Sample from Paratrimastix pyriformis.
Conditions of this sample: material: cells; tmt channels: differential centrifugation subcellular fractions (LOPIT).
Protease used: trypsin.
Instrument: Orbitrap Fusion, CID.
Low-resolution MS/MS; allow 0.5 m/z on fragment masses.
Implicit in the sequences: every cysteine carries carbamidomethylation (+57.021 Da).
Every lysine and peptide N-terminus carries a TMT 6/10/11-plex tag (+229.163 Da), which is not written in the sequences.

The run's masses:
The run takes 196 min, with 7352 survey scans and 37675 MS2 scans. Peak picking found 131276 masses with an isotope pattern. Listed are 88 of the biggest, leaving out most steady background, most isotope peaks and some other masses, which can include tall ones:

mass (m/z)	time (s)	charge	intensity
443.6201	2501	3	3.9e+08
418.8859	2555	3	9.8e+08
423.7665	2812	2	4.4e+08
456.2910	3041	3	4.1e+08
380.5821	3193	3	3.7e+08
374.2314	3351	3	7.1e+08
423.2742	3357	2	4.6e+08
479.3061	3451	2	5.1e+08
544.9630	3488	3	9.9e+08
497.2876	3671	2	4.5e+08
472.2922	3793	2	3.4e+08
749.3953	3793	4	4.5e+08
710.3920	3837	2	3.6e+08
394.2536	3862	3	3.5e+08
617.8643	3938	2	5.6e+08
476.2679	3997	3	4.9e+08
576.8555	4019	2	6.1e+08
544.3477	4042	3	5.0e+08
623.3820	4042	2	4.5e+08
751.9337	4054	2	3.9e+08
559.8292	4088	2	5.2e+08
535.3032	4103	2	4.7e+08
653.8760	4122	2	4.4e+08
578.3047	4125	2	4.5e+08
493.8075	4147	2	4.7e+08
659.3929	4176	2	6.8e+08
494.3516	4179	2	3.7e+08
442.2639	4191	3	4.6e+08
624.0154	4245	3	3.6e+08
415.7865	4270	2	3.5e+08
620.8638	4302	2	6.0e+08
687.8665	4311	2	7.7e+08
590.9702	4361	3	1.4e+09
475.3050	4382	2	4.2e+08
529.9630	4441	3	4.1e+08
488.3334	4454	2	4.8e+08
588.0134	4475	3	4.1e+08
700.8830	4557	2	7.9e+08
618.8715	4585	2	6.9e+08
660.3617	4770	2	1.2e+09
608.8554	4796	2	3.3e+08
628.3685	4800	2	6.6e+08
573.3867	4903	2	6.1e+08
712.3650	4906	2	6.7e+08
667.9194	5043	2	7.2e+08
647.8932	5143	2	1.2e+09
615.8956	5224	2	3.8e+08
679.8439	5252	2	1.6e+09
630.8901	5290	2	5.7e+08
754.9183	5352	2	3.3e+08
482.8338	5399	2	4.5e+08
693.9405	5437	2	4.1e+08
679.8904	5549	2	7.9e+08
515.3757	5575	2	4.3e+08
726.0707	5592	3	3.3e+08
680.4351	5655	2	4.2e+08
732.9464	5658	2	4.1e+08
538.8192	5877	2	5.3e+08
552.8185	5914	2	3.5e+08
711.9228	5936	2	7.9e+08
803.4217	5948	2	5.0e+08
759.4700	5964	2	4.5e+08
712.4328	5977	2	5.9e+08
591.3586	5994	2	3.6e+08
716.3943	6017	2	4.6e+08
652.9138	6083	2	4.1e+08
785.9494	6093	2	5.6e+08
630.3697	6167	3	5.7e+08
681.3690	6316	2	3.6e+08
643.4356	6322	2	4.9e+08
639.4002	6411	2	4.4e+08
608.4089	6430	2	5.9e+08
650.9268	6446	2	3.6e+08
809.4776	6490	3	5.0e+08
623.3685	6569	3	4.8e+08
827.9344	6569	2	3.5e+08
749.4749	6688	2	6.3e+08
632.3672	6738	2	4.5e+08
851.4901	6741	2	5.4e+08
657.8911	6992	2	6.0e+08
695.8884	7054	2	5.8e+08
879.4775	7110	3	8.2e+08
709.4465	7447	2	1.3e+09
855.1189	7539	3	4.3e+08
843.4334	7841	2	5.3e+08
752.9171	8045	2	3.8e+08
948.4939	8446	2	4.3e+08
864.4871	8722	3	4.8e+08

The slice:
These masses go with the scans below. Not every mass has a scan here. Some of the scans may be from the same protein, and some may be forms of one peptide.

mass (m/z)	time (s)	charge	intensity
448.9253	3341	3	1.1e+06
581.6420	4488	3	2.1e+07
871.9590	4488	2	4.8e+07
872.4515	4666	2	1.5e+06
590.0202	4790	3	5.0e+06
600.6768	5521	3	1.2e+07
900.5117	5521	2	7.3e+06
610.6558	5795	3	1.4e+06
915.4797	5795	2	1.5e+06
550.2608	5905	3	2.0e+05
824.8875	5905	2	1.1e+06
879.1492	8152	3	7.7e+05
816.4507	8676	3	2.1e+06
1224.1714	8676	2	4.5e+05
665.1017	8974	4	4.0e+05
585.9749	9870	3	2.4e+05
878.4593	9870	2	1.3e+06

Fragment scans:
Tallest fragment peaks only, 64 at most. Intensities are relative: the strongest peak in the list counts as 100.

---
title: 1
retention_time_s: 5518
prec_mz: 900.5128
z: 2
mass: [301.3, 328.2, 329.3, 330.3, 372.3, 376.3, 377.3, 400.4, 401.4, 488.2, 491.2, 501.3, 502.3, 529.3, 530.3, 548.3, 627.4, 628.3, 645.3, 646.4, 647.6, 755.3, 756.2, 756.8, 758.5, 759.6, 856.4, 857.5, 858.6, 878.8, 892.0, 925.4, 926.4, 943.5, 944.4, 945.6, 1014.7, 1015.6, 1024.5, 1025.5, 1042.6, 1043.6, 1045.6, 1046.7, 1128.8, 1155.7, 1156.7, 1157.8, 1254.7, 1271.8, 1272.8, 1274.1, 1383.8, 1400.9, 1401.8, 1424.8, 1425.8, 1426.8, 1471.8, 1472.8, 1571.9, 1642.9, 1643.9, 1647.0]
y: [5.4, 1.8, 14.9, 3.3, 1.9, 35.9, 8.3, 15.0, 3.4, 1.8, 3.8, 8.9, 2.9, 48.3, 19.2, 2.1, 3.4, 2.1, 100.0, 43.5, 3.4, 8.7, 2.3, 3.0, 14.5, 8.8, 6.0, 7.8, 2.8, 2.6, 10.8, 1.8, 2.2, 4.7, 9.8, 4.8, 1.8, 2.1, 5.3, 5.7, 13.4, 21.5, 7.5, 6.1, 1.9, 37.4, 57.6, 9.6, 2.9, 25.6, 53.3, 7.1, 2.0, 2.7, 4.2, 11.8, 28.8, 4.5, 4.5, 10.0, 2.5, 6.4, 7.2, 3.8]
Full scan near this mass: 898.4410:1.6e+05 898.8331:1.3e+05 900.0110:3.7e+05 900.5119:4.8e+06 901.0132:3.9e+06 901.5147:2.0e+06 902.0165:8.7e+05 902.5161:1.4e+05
Interpretation: VAEPETSVIPGDK
Match confidence: 99%
Also possible: none close
From: Calnexin (PAPYR_413, A0ABQ8UVM9)
What each peak is: 645.3 [y4], 529.3 [b3], 646.4 [y4 iso1], 1155.7 [b9], 376.3 [y1], 1271.8 [y10], 530.3 [b3 iso1], 400.4 [b2], 329.3 [b1], 758.5 [y5], 1042.6 [b8], 1424.8 [b12], 944.4 [y7], 501.3 [a3], 759.6 [y5 iso1], 755.3 [b5], 377.3 [y1 iso1], 857.5 [y6], 1045.6 [y8], 1046.7 [y8 iso1], 856.4 [b6], 301.3 [a1], 1024.5 [b8-H2O], 945.6 [y7 iso1], 943.5 [b7], 1471.8 [y12], 491.2 [y2], 401.4 [b2 iso1], 1254.7 [y10-NH3], 858.6 [y6 iso1], 1400.9 [y11], 756.2 [b5 iso1], 548.3 [y3], 1383.8 [y11-NH3], 372.3 [a2], 925.4 [b7-H2O]

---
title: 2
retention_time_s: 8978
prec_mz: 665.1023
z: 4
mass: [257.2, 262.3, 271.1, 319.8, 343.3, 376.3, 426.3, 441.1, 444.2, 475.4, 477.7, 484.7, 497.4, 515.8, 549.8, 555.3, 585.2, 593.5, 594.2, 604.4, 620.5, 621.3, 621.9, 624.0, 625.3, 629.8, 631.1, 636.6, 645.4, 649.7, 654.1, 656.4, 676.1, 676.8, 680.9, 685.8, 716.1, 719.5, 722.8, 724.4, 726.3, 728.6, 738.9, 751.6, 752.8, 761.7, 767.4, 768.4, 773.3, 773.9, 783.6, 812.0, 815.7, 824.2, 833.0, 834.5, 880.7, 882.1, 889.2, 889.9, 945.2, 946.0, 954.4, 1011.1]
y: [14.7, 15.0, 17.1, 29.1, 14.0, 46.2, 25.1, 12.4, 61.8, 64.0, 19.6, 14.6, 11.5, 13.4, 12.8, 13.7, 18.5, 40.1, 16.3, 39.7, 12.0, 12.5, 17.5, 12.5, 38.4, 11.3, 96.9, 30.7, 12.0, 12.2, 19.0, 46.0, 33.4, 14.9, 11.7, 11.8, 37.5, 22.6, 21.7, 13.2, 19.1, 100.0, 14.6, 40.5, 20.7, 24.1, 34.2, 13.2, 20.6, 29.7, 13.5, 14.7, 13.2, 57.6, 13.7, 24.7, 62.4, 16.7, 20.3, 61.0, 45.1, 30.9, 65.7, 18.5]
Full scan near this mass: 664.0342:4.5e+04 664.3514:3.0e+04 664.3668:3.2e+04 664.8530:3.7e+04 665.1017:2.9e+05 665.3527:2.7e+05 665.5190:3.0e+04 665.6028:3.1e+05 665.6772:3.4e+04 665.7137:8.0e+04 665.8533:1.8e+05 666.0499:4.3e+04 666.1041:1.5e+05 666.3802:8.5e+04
Interpretation: ITPPIEMTDADLVVQYEVK with a calcium ion in place of two protons (+37.947 Da); the site is not settled
Match confidence: 90%
Also possible: none close
From: Calnexin (PAPYR_413, A0ABQ8UVM9)
What each peak is: 954.4 [y14++], 475.4 [y2], 880.7 [b6], 444.2 [b2], 889.9 [y13++], 824.2 [y12++], 376.3 [y1], 751.6 [b5], 604.4 [y3], 716.1 [y10++], 767.4 [y4], 426.3 [b2-H2O], 726.3 [b11++], 882.1 [b14++], 343.3 [b1], 768.4 [y4 iso1]

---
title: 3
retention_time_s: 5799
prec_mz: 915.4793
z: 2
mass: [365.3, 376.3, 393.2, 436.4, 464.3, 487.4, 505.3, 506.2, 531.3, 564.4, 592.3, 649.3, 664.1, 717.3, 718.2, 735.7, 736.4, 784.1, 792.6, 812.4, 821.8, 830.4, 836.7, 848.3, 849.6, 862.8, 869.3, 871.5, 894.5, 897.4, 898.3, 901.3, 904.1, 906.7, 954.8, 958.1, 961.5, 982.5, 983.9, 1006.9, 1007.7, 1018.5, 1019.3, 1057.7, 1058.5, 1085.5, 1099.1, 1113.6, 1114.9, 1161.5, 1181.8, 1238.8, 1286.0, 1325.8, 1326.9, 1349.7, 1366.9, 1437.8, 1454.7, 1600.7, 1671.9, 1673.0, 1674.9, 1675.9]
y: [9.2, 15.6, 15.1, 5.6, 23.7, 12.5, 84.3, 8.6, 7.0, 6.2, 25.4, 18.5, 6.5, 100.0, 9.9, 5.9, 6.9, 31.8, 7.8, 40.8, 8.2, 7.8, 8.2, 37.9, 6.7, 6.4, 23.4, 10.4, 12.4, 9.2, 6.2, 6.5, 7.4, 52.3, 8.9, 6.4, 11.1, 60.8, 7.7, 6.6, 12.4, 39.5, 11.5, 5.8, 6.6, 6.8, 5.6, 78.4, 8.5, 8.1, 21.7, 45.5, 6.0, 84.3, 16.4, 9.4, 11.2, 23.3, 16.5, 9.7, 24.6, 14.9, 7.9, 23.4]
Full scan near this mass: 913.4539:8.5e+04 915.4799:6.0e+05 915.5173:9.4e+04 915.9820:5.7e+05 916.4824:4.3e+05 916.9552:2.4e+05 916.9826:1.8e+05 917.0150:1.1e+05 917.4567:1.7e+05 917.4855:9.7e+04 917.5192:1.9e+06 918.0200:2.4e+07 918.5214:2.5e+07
Interpretation: YAQGYGLMPDEK
Match confidence: 99%
Also possible: none close
From: Calnexin (PAPYR_413, A0ABQ8UVM9)
What each peak is: 717.3 [y4], 505.3 [y2], 1325.8 [b10], 1113.6 [b8], 982.5 [b7], 906.7 [prec-H2O++], 1238.8 [y9], 812.4 [b5], 1018.5 [y7], 848.3 [y5], 592.3 [b3], 464.3 [b2], 869.3 [b6], 1437.8 [y11], 1181.8 [y8], 649.3 [b4], 1454.7 [b11], 1326.9 [b10 iso1], 376.3 [y1], 393.2 [b1], 487.4 [y2-H2O], 1366.9 [y10], 961.5 [y6], 718.2 [y4 iso1], 1349.7 [y10-NH3], 365.3 [a1], 506.2 [y2 iso1], 830.4 [y5-H2O], 1085.5 [a8], 564.4 [a3], 436.4 [a2]

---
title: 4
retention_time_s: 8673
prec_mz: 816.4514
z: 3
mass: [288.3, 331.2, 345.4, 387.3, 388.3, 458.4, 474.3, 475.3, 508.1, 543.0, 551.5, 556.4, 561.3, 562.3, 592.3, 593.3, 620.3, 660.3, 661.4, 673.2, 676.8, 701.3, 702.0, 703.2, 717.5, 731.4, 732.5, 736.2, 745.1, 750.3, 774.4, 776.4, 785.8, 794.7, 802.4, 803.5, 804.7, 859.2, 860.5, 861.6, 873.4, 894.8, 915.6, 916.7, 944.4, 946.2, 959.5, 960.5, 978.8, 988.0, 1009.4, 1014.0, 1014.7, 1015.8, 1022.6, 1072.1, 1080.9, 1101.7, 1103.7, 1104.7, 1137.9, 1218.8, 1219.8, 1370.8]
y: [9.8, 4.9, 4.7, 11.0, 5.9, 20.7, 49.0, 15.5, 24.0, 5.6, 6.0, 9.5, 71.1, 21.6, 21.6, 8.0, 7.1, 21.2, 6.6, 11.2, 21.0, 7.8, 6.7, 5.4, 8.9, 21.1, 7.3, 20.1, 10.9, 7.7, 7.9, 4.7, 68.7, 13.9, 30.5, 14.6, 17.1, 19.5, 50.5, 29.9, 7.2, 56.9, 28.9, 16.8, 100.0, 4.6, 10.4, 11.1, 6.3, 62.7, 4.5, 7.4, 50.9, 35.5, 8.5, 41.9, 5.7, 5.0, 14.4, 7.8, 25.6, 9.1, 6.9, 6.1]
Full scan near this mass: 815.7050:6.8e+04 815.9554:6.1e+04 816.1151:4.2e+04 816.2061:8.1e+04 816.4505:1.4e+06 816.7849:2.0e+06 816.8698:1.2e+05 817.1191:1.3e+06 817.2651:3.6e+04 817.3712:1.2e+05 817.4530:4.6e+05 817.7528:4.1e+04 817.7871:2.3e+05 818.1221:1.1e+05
Interpretation: TGGFPIIVSQDGSVEAVSSVLR
Match confidence: 99%
Also possible: none close
From: Calnexin (PAPYR_413, A0ABQ8UVM9)
What each peak is: 944.4 [b17++], 561.3 [y5], 894.8 [b16++], 1014.7 [b8], 860.5 [y8], 474.3 [y4], 1015.8 [b8 iso1], 802.4 [b6], 861.6 [y8 iso1], 915.6 [b7], 562.3 [y5 iso1], 592.3 [b4], 660.3 [y6], 731.4 [y7], 458.4 [b7++], 859.2 [b15++], 916.7 [b7 iso1], 475.3 [y4 iso1], 803.5 [b6 iso1], 1103.7 [y11], 794.7 [b14++], 387.3 [y3], 745.1 [b13++], 959.5 [y9], 288.3 [y2], 717.5 [y14++], 593.3 [b4 iso1], 1104.7 [y11 iso1], 701.3 [b12++], 732.5 [y7 iso1], 388.3 [b2], 1101.7 [b9], 331.2 [b1]

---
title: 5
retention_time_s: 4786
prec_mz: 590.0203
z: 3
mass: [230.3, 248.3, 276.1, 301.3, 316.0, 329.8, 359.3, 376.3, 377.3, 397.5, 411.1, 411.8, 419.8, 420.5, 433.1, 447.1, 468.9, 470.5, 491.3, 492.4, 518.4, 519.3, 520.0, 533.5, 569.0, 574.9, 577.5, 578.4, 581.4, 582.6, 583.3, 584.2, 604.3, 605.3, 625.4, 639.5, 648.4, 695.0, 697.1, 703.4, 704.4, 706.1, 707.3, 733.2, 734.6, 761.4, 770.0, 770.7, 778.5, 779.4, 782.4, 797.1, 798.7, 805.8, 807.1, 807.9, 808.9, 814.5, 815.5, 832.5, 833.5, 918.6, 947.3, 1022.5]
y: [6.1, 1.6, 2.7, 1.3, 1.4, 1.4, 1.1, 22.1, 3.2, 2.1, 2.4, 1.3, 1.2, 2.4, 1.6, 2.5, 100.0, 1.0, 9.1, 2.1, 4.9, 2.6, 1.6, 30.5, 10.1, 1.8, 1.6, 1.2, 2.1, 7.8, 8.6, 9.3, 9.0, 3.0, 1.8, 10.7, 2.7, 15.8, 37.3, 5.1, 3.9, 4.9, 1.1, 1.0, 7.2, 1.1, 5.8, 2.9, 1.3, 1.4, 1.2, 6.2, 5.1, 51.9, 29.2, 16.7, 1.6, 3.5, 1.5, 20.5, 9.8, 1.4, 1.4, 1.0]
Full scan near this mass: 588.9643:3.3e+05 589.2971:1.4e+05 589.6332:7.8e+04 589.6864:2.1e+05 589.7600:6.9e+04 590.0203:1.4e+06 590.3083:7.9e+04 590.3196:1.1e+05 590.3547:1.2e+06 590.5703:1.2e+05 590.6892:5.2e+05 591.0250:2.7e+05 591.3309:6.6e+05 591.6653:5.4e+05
Interpretation: AKYDEVLDK
Match confidence: 99%
Also possible: none close
From: Calnexin (PAPYR_413, A0ABQ8UVM9)
What each peak is: 468.9 [b4++], 697.1 [b8++], 533.5 [b5++], 376.3 [y1], 832.5 [y5], 639.5 [b7++], 833.5 [y5 iso1], 584.2 [prec-H2O+++], 491.3 [y2], 604.3 [y3], 583.3 [b6++], 734.6 [y8++], 703.4 [y4], 814.5 [y5-H2O], 377.3 [y1 iso1], 605.3 [y3 iso1], 492.4 [y2 iso1], 815.5 [y5-H2O iso1]

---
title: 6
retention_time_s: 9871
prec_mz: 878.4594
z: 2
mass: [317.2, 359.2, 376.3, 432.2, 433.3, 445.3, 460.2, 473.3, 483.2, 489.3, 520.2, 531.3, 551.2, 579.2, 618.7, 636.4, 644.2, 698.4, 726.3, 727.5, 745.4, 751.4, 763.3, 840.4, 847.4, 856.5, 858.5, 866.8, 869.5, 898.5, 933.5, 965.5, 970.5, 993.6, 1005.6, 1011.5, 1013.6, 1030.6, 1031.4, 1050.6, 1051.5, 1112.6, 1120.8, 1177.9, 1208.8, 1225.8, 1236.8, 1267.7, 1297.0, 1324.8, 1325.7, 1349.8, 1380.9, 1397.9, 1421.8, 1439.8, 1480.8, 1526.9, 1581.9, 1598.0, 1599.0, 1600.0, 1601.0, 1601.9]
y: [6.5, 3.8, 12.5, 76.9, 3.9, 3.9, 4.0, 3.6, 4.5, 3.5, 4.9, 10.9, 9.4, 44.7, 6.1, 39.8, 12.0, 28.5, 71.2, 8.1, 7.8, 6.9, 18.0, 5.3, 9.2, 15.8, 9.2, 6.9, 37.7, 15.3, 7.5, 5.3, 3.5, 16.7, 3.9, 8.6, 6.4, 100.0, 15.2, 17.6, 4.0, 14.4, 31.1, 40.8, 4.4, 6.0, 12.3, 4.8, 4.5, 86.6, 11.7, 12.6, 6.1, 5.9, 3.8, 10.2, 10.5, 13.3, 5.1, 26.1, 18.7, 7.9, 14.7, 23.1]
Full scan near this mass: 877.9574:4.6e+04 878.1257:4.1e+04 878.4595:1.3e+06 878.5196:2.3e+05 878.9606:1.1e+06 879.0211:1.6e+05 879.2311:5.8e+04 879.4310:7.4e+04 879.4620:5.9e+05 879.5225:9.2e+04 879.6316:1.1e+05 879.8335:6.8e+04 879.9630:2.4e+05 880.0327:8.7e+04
Interpretation: SDFFPGLGWLMTR
Match confidence: 99%
Also possible: none close
From: Calnexin (PAPYR_413, A0ABQ8UVM9)
What each peak is: 1030.6 [y9], 1324.8 [y11], 432.2 [b2], 726.3 [b4], 579.2 [b3], 1177.9 [y10], 869.5 [prec-H2O++], 698.4 [a4], 763.3 [y6], 1050.6 [b8], 993.6 [b7], 1031.4 [y9 iso1], 1349.8 [b10], 1236.8 [b9], 1325.7 [y11 iso1], 1480.8 [b11], 1439.8 [y12], 551.2 [a3], 858.5 [y7-H2O], 727.5 [b4 iso1], 745.4 [y6-H2O], 933.5 [y8], 317.2 [b1], 1013.6 [y9-NH3], 965.5 [a7], 1581.9 [b12], 520.2 [y4], 1208.8 [a9], 1051.5 [b8 iso1], 433.3 [b2 iso1], 1421.8 [y12-H2O]

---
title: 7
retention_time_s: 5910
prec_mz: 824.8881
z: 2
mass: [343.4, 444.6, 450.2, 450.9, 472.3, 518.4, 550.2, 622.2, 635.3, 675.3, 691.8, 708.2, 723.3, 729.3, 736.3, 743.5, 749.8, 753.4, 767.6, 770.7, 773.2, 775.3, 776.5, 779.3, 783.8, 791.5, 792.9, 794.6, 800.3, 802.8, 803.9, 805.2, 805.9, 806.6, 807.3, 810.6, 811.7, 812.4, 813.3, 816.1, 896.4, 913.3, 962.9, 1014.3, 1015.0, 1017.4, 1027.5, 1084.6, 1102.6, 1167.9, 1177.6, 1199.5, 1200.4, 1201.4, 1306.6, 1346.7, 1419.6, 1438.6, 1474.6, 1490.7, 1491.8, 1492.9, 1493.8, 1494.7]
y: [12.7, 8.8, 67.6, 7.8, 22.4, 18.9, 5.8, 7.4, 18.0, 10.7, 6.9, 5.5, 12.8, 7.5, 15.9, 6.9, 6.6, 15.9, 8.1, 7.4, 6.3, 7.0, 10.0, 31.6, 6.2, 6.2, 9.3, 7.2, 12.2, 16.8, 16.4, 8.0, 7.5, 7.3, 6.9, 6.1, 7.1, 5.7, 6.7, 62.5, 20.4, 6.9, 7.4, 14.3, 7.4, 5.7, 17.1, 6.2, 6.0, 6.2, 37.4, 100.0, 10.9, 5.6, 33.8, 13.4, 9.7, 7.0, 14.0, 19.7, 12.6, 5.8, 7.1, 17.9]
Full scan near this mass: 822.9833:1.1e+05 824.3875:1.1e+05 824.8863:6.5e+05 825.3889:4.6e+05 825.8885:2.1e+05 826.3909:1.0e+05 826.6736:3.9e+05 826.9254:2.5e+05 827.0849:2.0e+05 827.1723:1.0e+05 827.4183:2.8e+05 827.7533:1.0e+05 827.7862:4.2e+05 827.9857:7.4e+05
Interpretation: LEYTCMGDFQR
Match confidence: 99%
Also possible: none close
From: Calnexin (PAPYR_413, A0ABQ8UVM9)
What each peak is: 1199.5 [b8], 450.2 [y3], 816.1 [prec-H2O++], 1177.6 [y9], 1306.6 [y10], 472.3 [b2], 896.4 [b5], 635.3 [b3], 1027.5 [b6], 736.3 [b4 or y6-NH3], 753.4 [y6], 1014.3 [y8], 1474.6 [b10], 1346.7 [b9], 343.4 [b1], 1200.4 [b8 iso1], 622.2 [y5], 913.3 [y7], 1084.6 [b7]

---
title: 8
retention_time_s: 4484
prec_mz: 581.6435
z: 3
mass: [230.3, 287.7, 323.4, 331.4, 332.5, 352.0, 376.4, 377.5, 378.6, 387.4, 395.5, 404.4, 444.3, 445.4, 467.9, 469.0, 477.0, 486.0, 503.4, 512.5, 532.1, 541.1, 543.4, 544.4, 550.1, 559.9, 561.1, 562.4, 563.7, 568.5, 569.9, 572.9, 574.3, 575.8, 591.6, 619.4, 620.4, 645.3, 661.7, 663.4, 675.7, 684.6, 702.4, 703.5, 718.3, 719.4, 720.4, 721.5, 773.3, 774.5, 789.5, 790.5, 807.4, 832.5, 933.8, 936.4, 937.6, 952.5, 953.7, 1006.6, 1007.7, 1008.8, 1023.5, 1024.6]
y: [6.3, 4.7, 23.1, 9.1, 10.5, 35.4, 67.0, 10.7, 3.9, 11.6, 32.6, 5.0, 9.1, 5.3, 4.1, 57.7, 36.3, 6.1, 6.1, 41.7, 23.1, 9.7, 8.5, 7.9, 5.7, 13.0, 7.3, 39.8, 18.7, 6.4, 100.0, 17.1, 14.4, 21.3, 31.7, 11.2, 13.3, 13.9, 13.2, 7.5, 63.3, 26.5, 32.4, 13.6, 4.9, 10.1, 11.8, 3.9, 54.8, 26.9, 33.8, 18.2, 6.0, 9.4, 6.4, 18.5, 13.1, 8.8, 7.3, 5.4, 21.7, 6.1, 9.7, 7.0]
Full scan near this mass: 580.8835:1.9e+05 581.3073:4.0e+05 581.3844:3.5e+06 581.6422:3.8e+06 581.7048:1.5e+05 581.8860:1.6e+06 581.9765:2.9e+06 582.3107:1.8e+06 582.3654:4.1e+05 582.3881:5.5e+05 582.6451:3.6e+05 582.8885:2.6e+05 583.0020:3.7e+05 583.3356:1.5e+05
Interpretation: TQDAQYSGTWK
Match confidence: 99%
Also possible: none close
From: Calnexin (PAPYR_413, A0ABQ8UVM9)
What each peak is: 376.4 [y1], 469.0 [b6++], 773.3 [b5], 512.5 [b7++], 562.4 [y2], 702.4 [y4-H2O], 591.6 [b9++], 774.5 [b5 iso1], 684.6 [b10++], 575.8 [prec-H2O+++], 936.4 [b6], 574.3 [b3], 645.3 [b4], 703.5 [y4-H2O iso1], 937.6 [b6 iso1], 720.4 [y4], 387.4 [b5++], 377.5 [y1 iso1], 332.5 [y3++], 1023.5 [b7], 952.5 [y6-H2O], 663.4 [y3], 1024.6 [b7 iso1], 503.4 [b7-H2O++], 486.0 [y6++], 807.4 [y5], 404.4 [y5++], 721.5 [y4 iso1]

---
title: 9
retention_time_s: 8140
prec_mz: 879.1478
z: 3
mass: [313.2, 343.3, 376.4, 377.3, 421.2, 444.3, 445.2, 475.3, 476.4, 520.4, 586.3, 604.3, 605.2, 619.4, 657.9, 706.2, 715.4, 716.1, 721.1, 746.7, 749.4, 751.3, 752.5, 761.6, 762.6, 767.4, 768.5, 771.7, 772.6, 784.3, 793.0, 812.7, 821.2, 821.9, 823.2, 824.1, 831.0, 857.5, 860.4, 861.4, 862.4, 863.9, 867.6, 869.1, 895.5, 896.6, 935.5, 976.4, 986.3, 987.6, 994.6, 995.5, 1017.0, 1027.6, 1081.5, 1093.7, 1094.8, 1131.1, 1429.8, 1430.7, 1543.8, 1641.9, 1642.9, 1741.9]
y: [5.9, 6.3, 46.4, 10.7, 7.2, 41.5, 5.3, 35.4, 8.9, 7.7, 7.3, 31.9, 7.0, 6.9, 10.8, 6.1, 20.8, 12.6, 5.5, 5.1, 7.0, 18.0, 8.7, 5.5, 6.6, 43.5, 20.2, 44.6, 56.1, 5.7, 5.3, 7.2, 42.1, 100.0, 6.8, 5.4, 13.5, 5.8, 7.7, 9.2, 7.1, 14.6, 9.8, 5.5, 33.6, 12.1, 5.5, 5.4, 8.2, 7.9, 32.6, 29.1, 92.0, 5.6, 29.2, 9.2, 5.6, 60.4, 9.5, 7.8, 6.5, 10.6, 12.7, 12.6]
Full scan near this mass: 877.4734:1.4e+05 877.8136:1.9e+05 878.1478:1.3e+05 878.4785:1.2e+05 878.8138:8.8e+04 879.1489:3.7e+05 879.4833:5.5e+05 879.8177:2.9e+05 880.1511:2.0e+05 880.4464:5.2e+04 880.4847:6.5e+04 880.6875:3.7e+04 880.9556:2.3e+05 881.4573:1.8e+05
Against scan 2, this peptide measures about 21.96 Da lighter. Shared peaks include scan 2's b1, b2, y1, y2, y3 and y4. Moved by the same mass, divided by the ion's charge: that scan's b11++ to 715.4.
Interpretation: ITPPIEM[+15.9949]TDADLVVQYEVK
Match confidence: 99%
Also possible: none close
From: Calnexin (PAPYR_413, A0ABQ8UVM9)
What each peak is: 821.9 [b13++], 376.4 [y1], 771.7 [b12++], 767.4 [y4], 444.3 [b2], 475.3 [y2], 895.5 [y5], 994.6 [y6], 604.3 [y3], 1081.5 [b17++], 715.4 [b11++], 768.5 [y4 iso1], 1642.9 [b13 iso1], 896.6 [y5 iso1], 657.9 [b10++], 377.3 [y1 iso1], 1641.9 [b13], 1429.8 [b11], 1093.7 [y7], 476.4 [y2 iso1], 1430.7 [b11 iso1], 586.3 [y3-H2O], 605.2 [y3 iso1], 749.4 [y4-H2O], 343.3 [b1], 1027.6 [b7], 1094.8 [y7 iso1], 935.5 [b15++], 445.2 [b2 iso1]

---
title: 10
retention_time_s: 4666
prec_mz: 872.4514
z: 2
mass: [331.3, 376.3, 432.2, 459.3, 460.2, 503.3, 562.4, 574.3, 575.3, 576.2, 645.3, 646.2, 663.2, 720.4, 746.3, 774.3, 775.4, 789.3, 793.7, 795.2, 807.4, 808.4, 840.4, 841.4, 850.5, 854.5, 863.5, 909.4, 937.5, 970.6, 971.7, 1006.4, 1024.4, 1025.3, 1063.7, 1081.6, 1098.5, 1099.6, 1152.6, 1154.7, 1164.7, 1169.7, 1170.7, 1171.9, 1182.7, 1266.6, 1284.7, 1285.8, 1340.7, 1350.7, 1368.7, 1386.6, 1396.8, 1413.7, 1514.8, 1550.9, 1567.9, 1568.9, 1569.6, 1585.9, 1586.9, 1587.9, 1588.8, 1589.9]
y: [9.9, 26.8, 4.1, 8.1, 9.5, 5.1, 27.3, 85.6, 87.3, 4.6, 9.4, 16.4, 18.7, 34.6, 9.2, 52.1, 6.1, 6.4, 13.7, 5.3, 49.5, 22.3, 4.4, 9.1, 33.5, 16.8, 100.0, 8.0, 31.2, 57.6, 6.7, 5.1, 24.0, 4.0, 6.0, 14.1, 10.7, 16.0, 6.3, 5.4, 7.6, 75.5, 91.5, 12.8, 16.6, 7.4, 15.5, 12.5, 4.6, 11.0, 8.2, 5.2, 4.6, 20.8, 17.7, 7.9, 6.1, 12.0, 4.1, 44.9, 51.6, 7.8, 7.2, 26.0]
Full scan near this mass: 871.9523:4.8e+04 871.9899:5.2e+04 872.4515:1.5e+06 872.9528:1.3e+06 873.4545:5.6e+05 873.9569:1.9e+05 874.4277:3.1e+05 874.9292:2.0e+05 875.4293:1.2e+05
Relative to scan 8, this peptide measures about 0.98 Da heavier. Shared peaks include that scan's y1, y2, y3, y4 and y5.
Interpretation: TQ[+0.9840]DAQYSGTWK
Match confidence: 55%
Also possible: TQDAQ[+0.9840]YSGTWK (40%)
Positional isomers that this scan does not fully resolve.
From: Calnexin (PAPYR_413, A0ABQ8UVM9)
What each peak is, taking the likeliest candidate: 863.5 [prec-H2O++], 575.3 [b3], 1169.7 [y8], 970.6 [y6], 774.3 [b5], 807.4 [y5], 720.4 [y4], 937.5 [b6], 562.4 [y2], 376.3 [y1], 1024.4 [b7], 808.4 [y5 iso1], 1413.7 [y10], 663.2 [y3], 1182.7 [b9], 646.2 [b4], 1284.7 [y9], 1081.6 [b8 or y7-NH3], 1285.8 [y9 iso1], 1350.7 [b10-H2O], 1098.5 [y7], 331.3 [b1], 460.2 [b2], 645.3 [y3-H2O], 746.3 [a5], 1368.7 [b10], 909.4 [a6], 1164.7 [b9-H2O], 1266.6 [y9-H2O], 971.7 [y6 iso1], 789.3 [y5-H2O], 1152.6 [y8-NH3], 775.4 [b5 iso1], 1154.7 [a9], 1006.4 [b7-H2O], 1396.8 [y10-NH3], 576.2 [b3 iso1], 1340.7 [a10], 432.2 [a2], 1025.3 [b7 iso1]

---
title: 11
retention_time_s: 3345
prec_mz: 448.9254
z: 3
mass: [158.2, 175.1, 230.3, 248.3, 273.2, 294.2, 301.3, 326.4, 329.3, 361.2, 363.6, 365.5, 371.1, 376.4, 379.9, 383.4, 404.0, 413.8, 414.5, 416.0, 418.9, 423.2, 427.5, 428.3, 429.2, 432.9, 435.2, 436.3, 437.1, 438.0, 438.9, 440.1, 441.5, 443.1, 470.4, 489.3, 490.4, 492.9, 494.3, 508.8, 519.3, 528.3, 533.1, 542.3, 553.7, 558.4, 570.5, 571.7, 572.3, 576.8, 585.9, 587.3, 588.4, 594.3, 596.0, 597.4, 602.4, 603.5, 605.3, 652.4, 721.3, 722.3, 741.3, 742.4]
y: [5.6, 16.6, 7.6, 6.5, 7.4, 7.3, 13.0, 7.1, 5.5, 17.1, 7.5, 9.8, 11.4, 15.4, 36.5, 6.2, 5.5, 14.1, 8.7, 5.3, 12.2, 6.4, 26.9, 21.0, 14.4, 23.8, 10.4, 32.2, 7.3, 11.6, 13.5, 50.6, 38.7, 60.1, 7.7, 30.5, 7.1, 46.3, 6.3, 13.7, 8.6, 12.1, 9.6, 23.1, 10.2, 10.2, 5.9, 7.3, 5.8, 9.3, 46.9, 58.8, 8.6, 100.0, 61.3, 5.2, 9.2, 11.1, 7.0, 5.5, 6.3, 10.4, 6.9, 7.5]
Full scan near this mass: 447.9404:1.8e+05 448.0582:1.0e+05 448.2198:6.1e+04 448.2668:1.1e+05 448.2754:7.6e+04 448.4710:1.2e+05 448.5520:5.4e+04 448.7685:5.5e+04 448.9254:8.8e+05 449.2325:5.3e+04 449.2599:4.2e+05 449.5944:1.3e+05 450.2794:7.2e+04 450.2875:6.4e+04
Interpretation: VCIRPEVSR
Match confidence: 99%
Also possible: none close
From: Calnexin (PAPYR_413, A0ABQ8UVM9)
What each peak is: 443.1 [prec-H2O+++], 587.3 [y5], 585.9 [b8++], 492.9 [b6++], 379.9 [b4++], 489.3 [b2], 542.3 [b7++], 361.2 [y3], 175.1 [y1], 508.8 [y8++], 301.3 [a1], 602.4 [b3], 588.4 [y5 iso1], 294.2 [y5++], 158.2 [y1-NH3], 329.3 [b1]

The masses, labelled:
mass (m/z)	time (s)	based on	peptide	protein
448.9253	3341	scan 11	VCIRPEVSR	Calnexin (A0ABQ8UVM9)
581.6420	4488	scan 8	TQDAQYSGTWK	Calnexin (A0ABQ8UVM9)
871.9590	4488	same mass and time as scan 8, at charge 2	TQDAQYSGTWK	Calnexin (A0ABQ8UVM9)
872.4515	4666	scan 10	TQ[+0.9840]DAQYSGTWK (site uncertain)	Calnexin (A0ABQ8UVM9)
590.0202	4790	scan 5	AKYDEVLDK	Calnexin (A0ABQ8UVM9)
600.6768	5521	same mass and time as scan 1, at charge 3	VAEPETSVIPGDK	Calnexin (A0ABQ8UVM9)
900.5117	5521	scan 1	VAEPETSVIPGDK	Calnexin (A0ABQ8UVM9)
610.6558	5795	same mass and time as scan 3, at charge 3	YAQGYGLMPDEK	Calnexin (A0ABQ8UVM9)
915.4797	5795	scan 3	YAQGYGLMPDEK	Calnexin (A0ABQ8UVM9)
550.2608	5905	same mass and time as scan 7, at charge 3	LEYTCMGDFQR	Calnexin (A0ABQ8UVM9)
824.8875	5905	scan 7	LEYTCMGDFQR	Calnexin (A0ABQ8UVM9)
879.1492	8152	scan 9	ITPPIEM[+15.9949]TDADLVVQYEVK	Calnexin (A0ABQ8UVM9)
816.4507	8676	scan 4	TGGFPIIVSQDGSVEAVSSVLR	Calnexin (A0ABQ8UVM9)
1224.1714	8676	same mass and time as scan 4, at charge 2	TGGFPIIVSQDGSVEAVSSVLR	Calnexin (A0ABQ8UVM9)
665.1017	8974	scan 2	ITPPIEMTDADLVVQYEVK + a calcium ion in place of two protons (+37.947 Da) (site open)	Calnexin (A0ABQ8UVM9)
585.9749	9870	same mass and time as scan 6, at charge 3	SDFFPGLGWLMTR	Calnexin (A0ABQ8UVM9)
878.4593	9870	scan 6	SDFFPGLGWLMTR	Calnexin (A0ABQ8UVM9)

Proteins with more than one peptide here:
- Scans 1, 2, 3, 4, 5, 6, 7, 8, 9, 10 and 11: 9 peptides of Calnexin (PAPYR_413, A0ABQ8UVM9). These scans cover residues 149-170, 270-282, 311-319, 361-369, 397-419, 484-507 and 524-542 of its 1013 residues.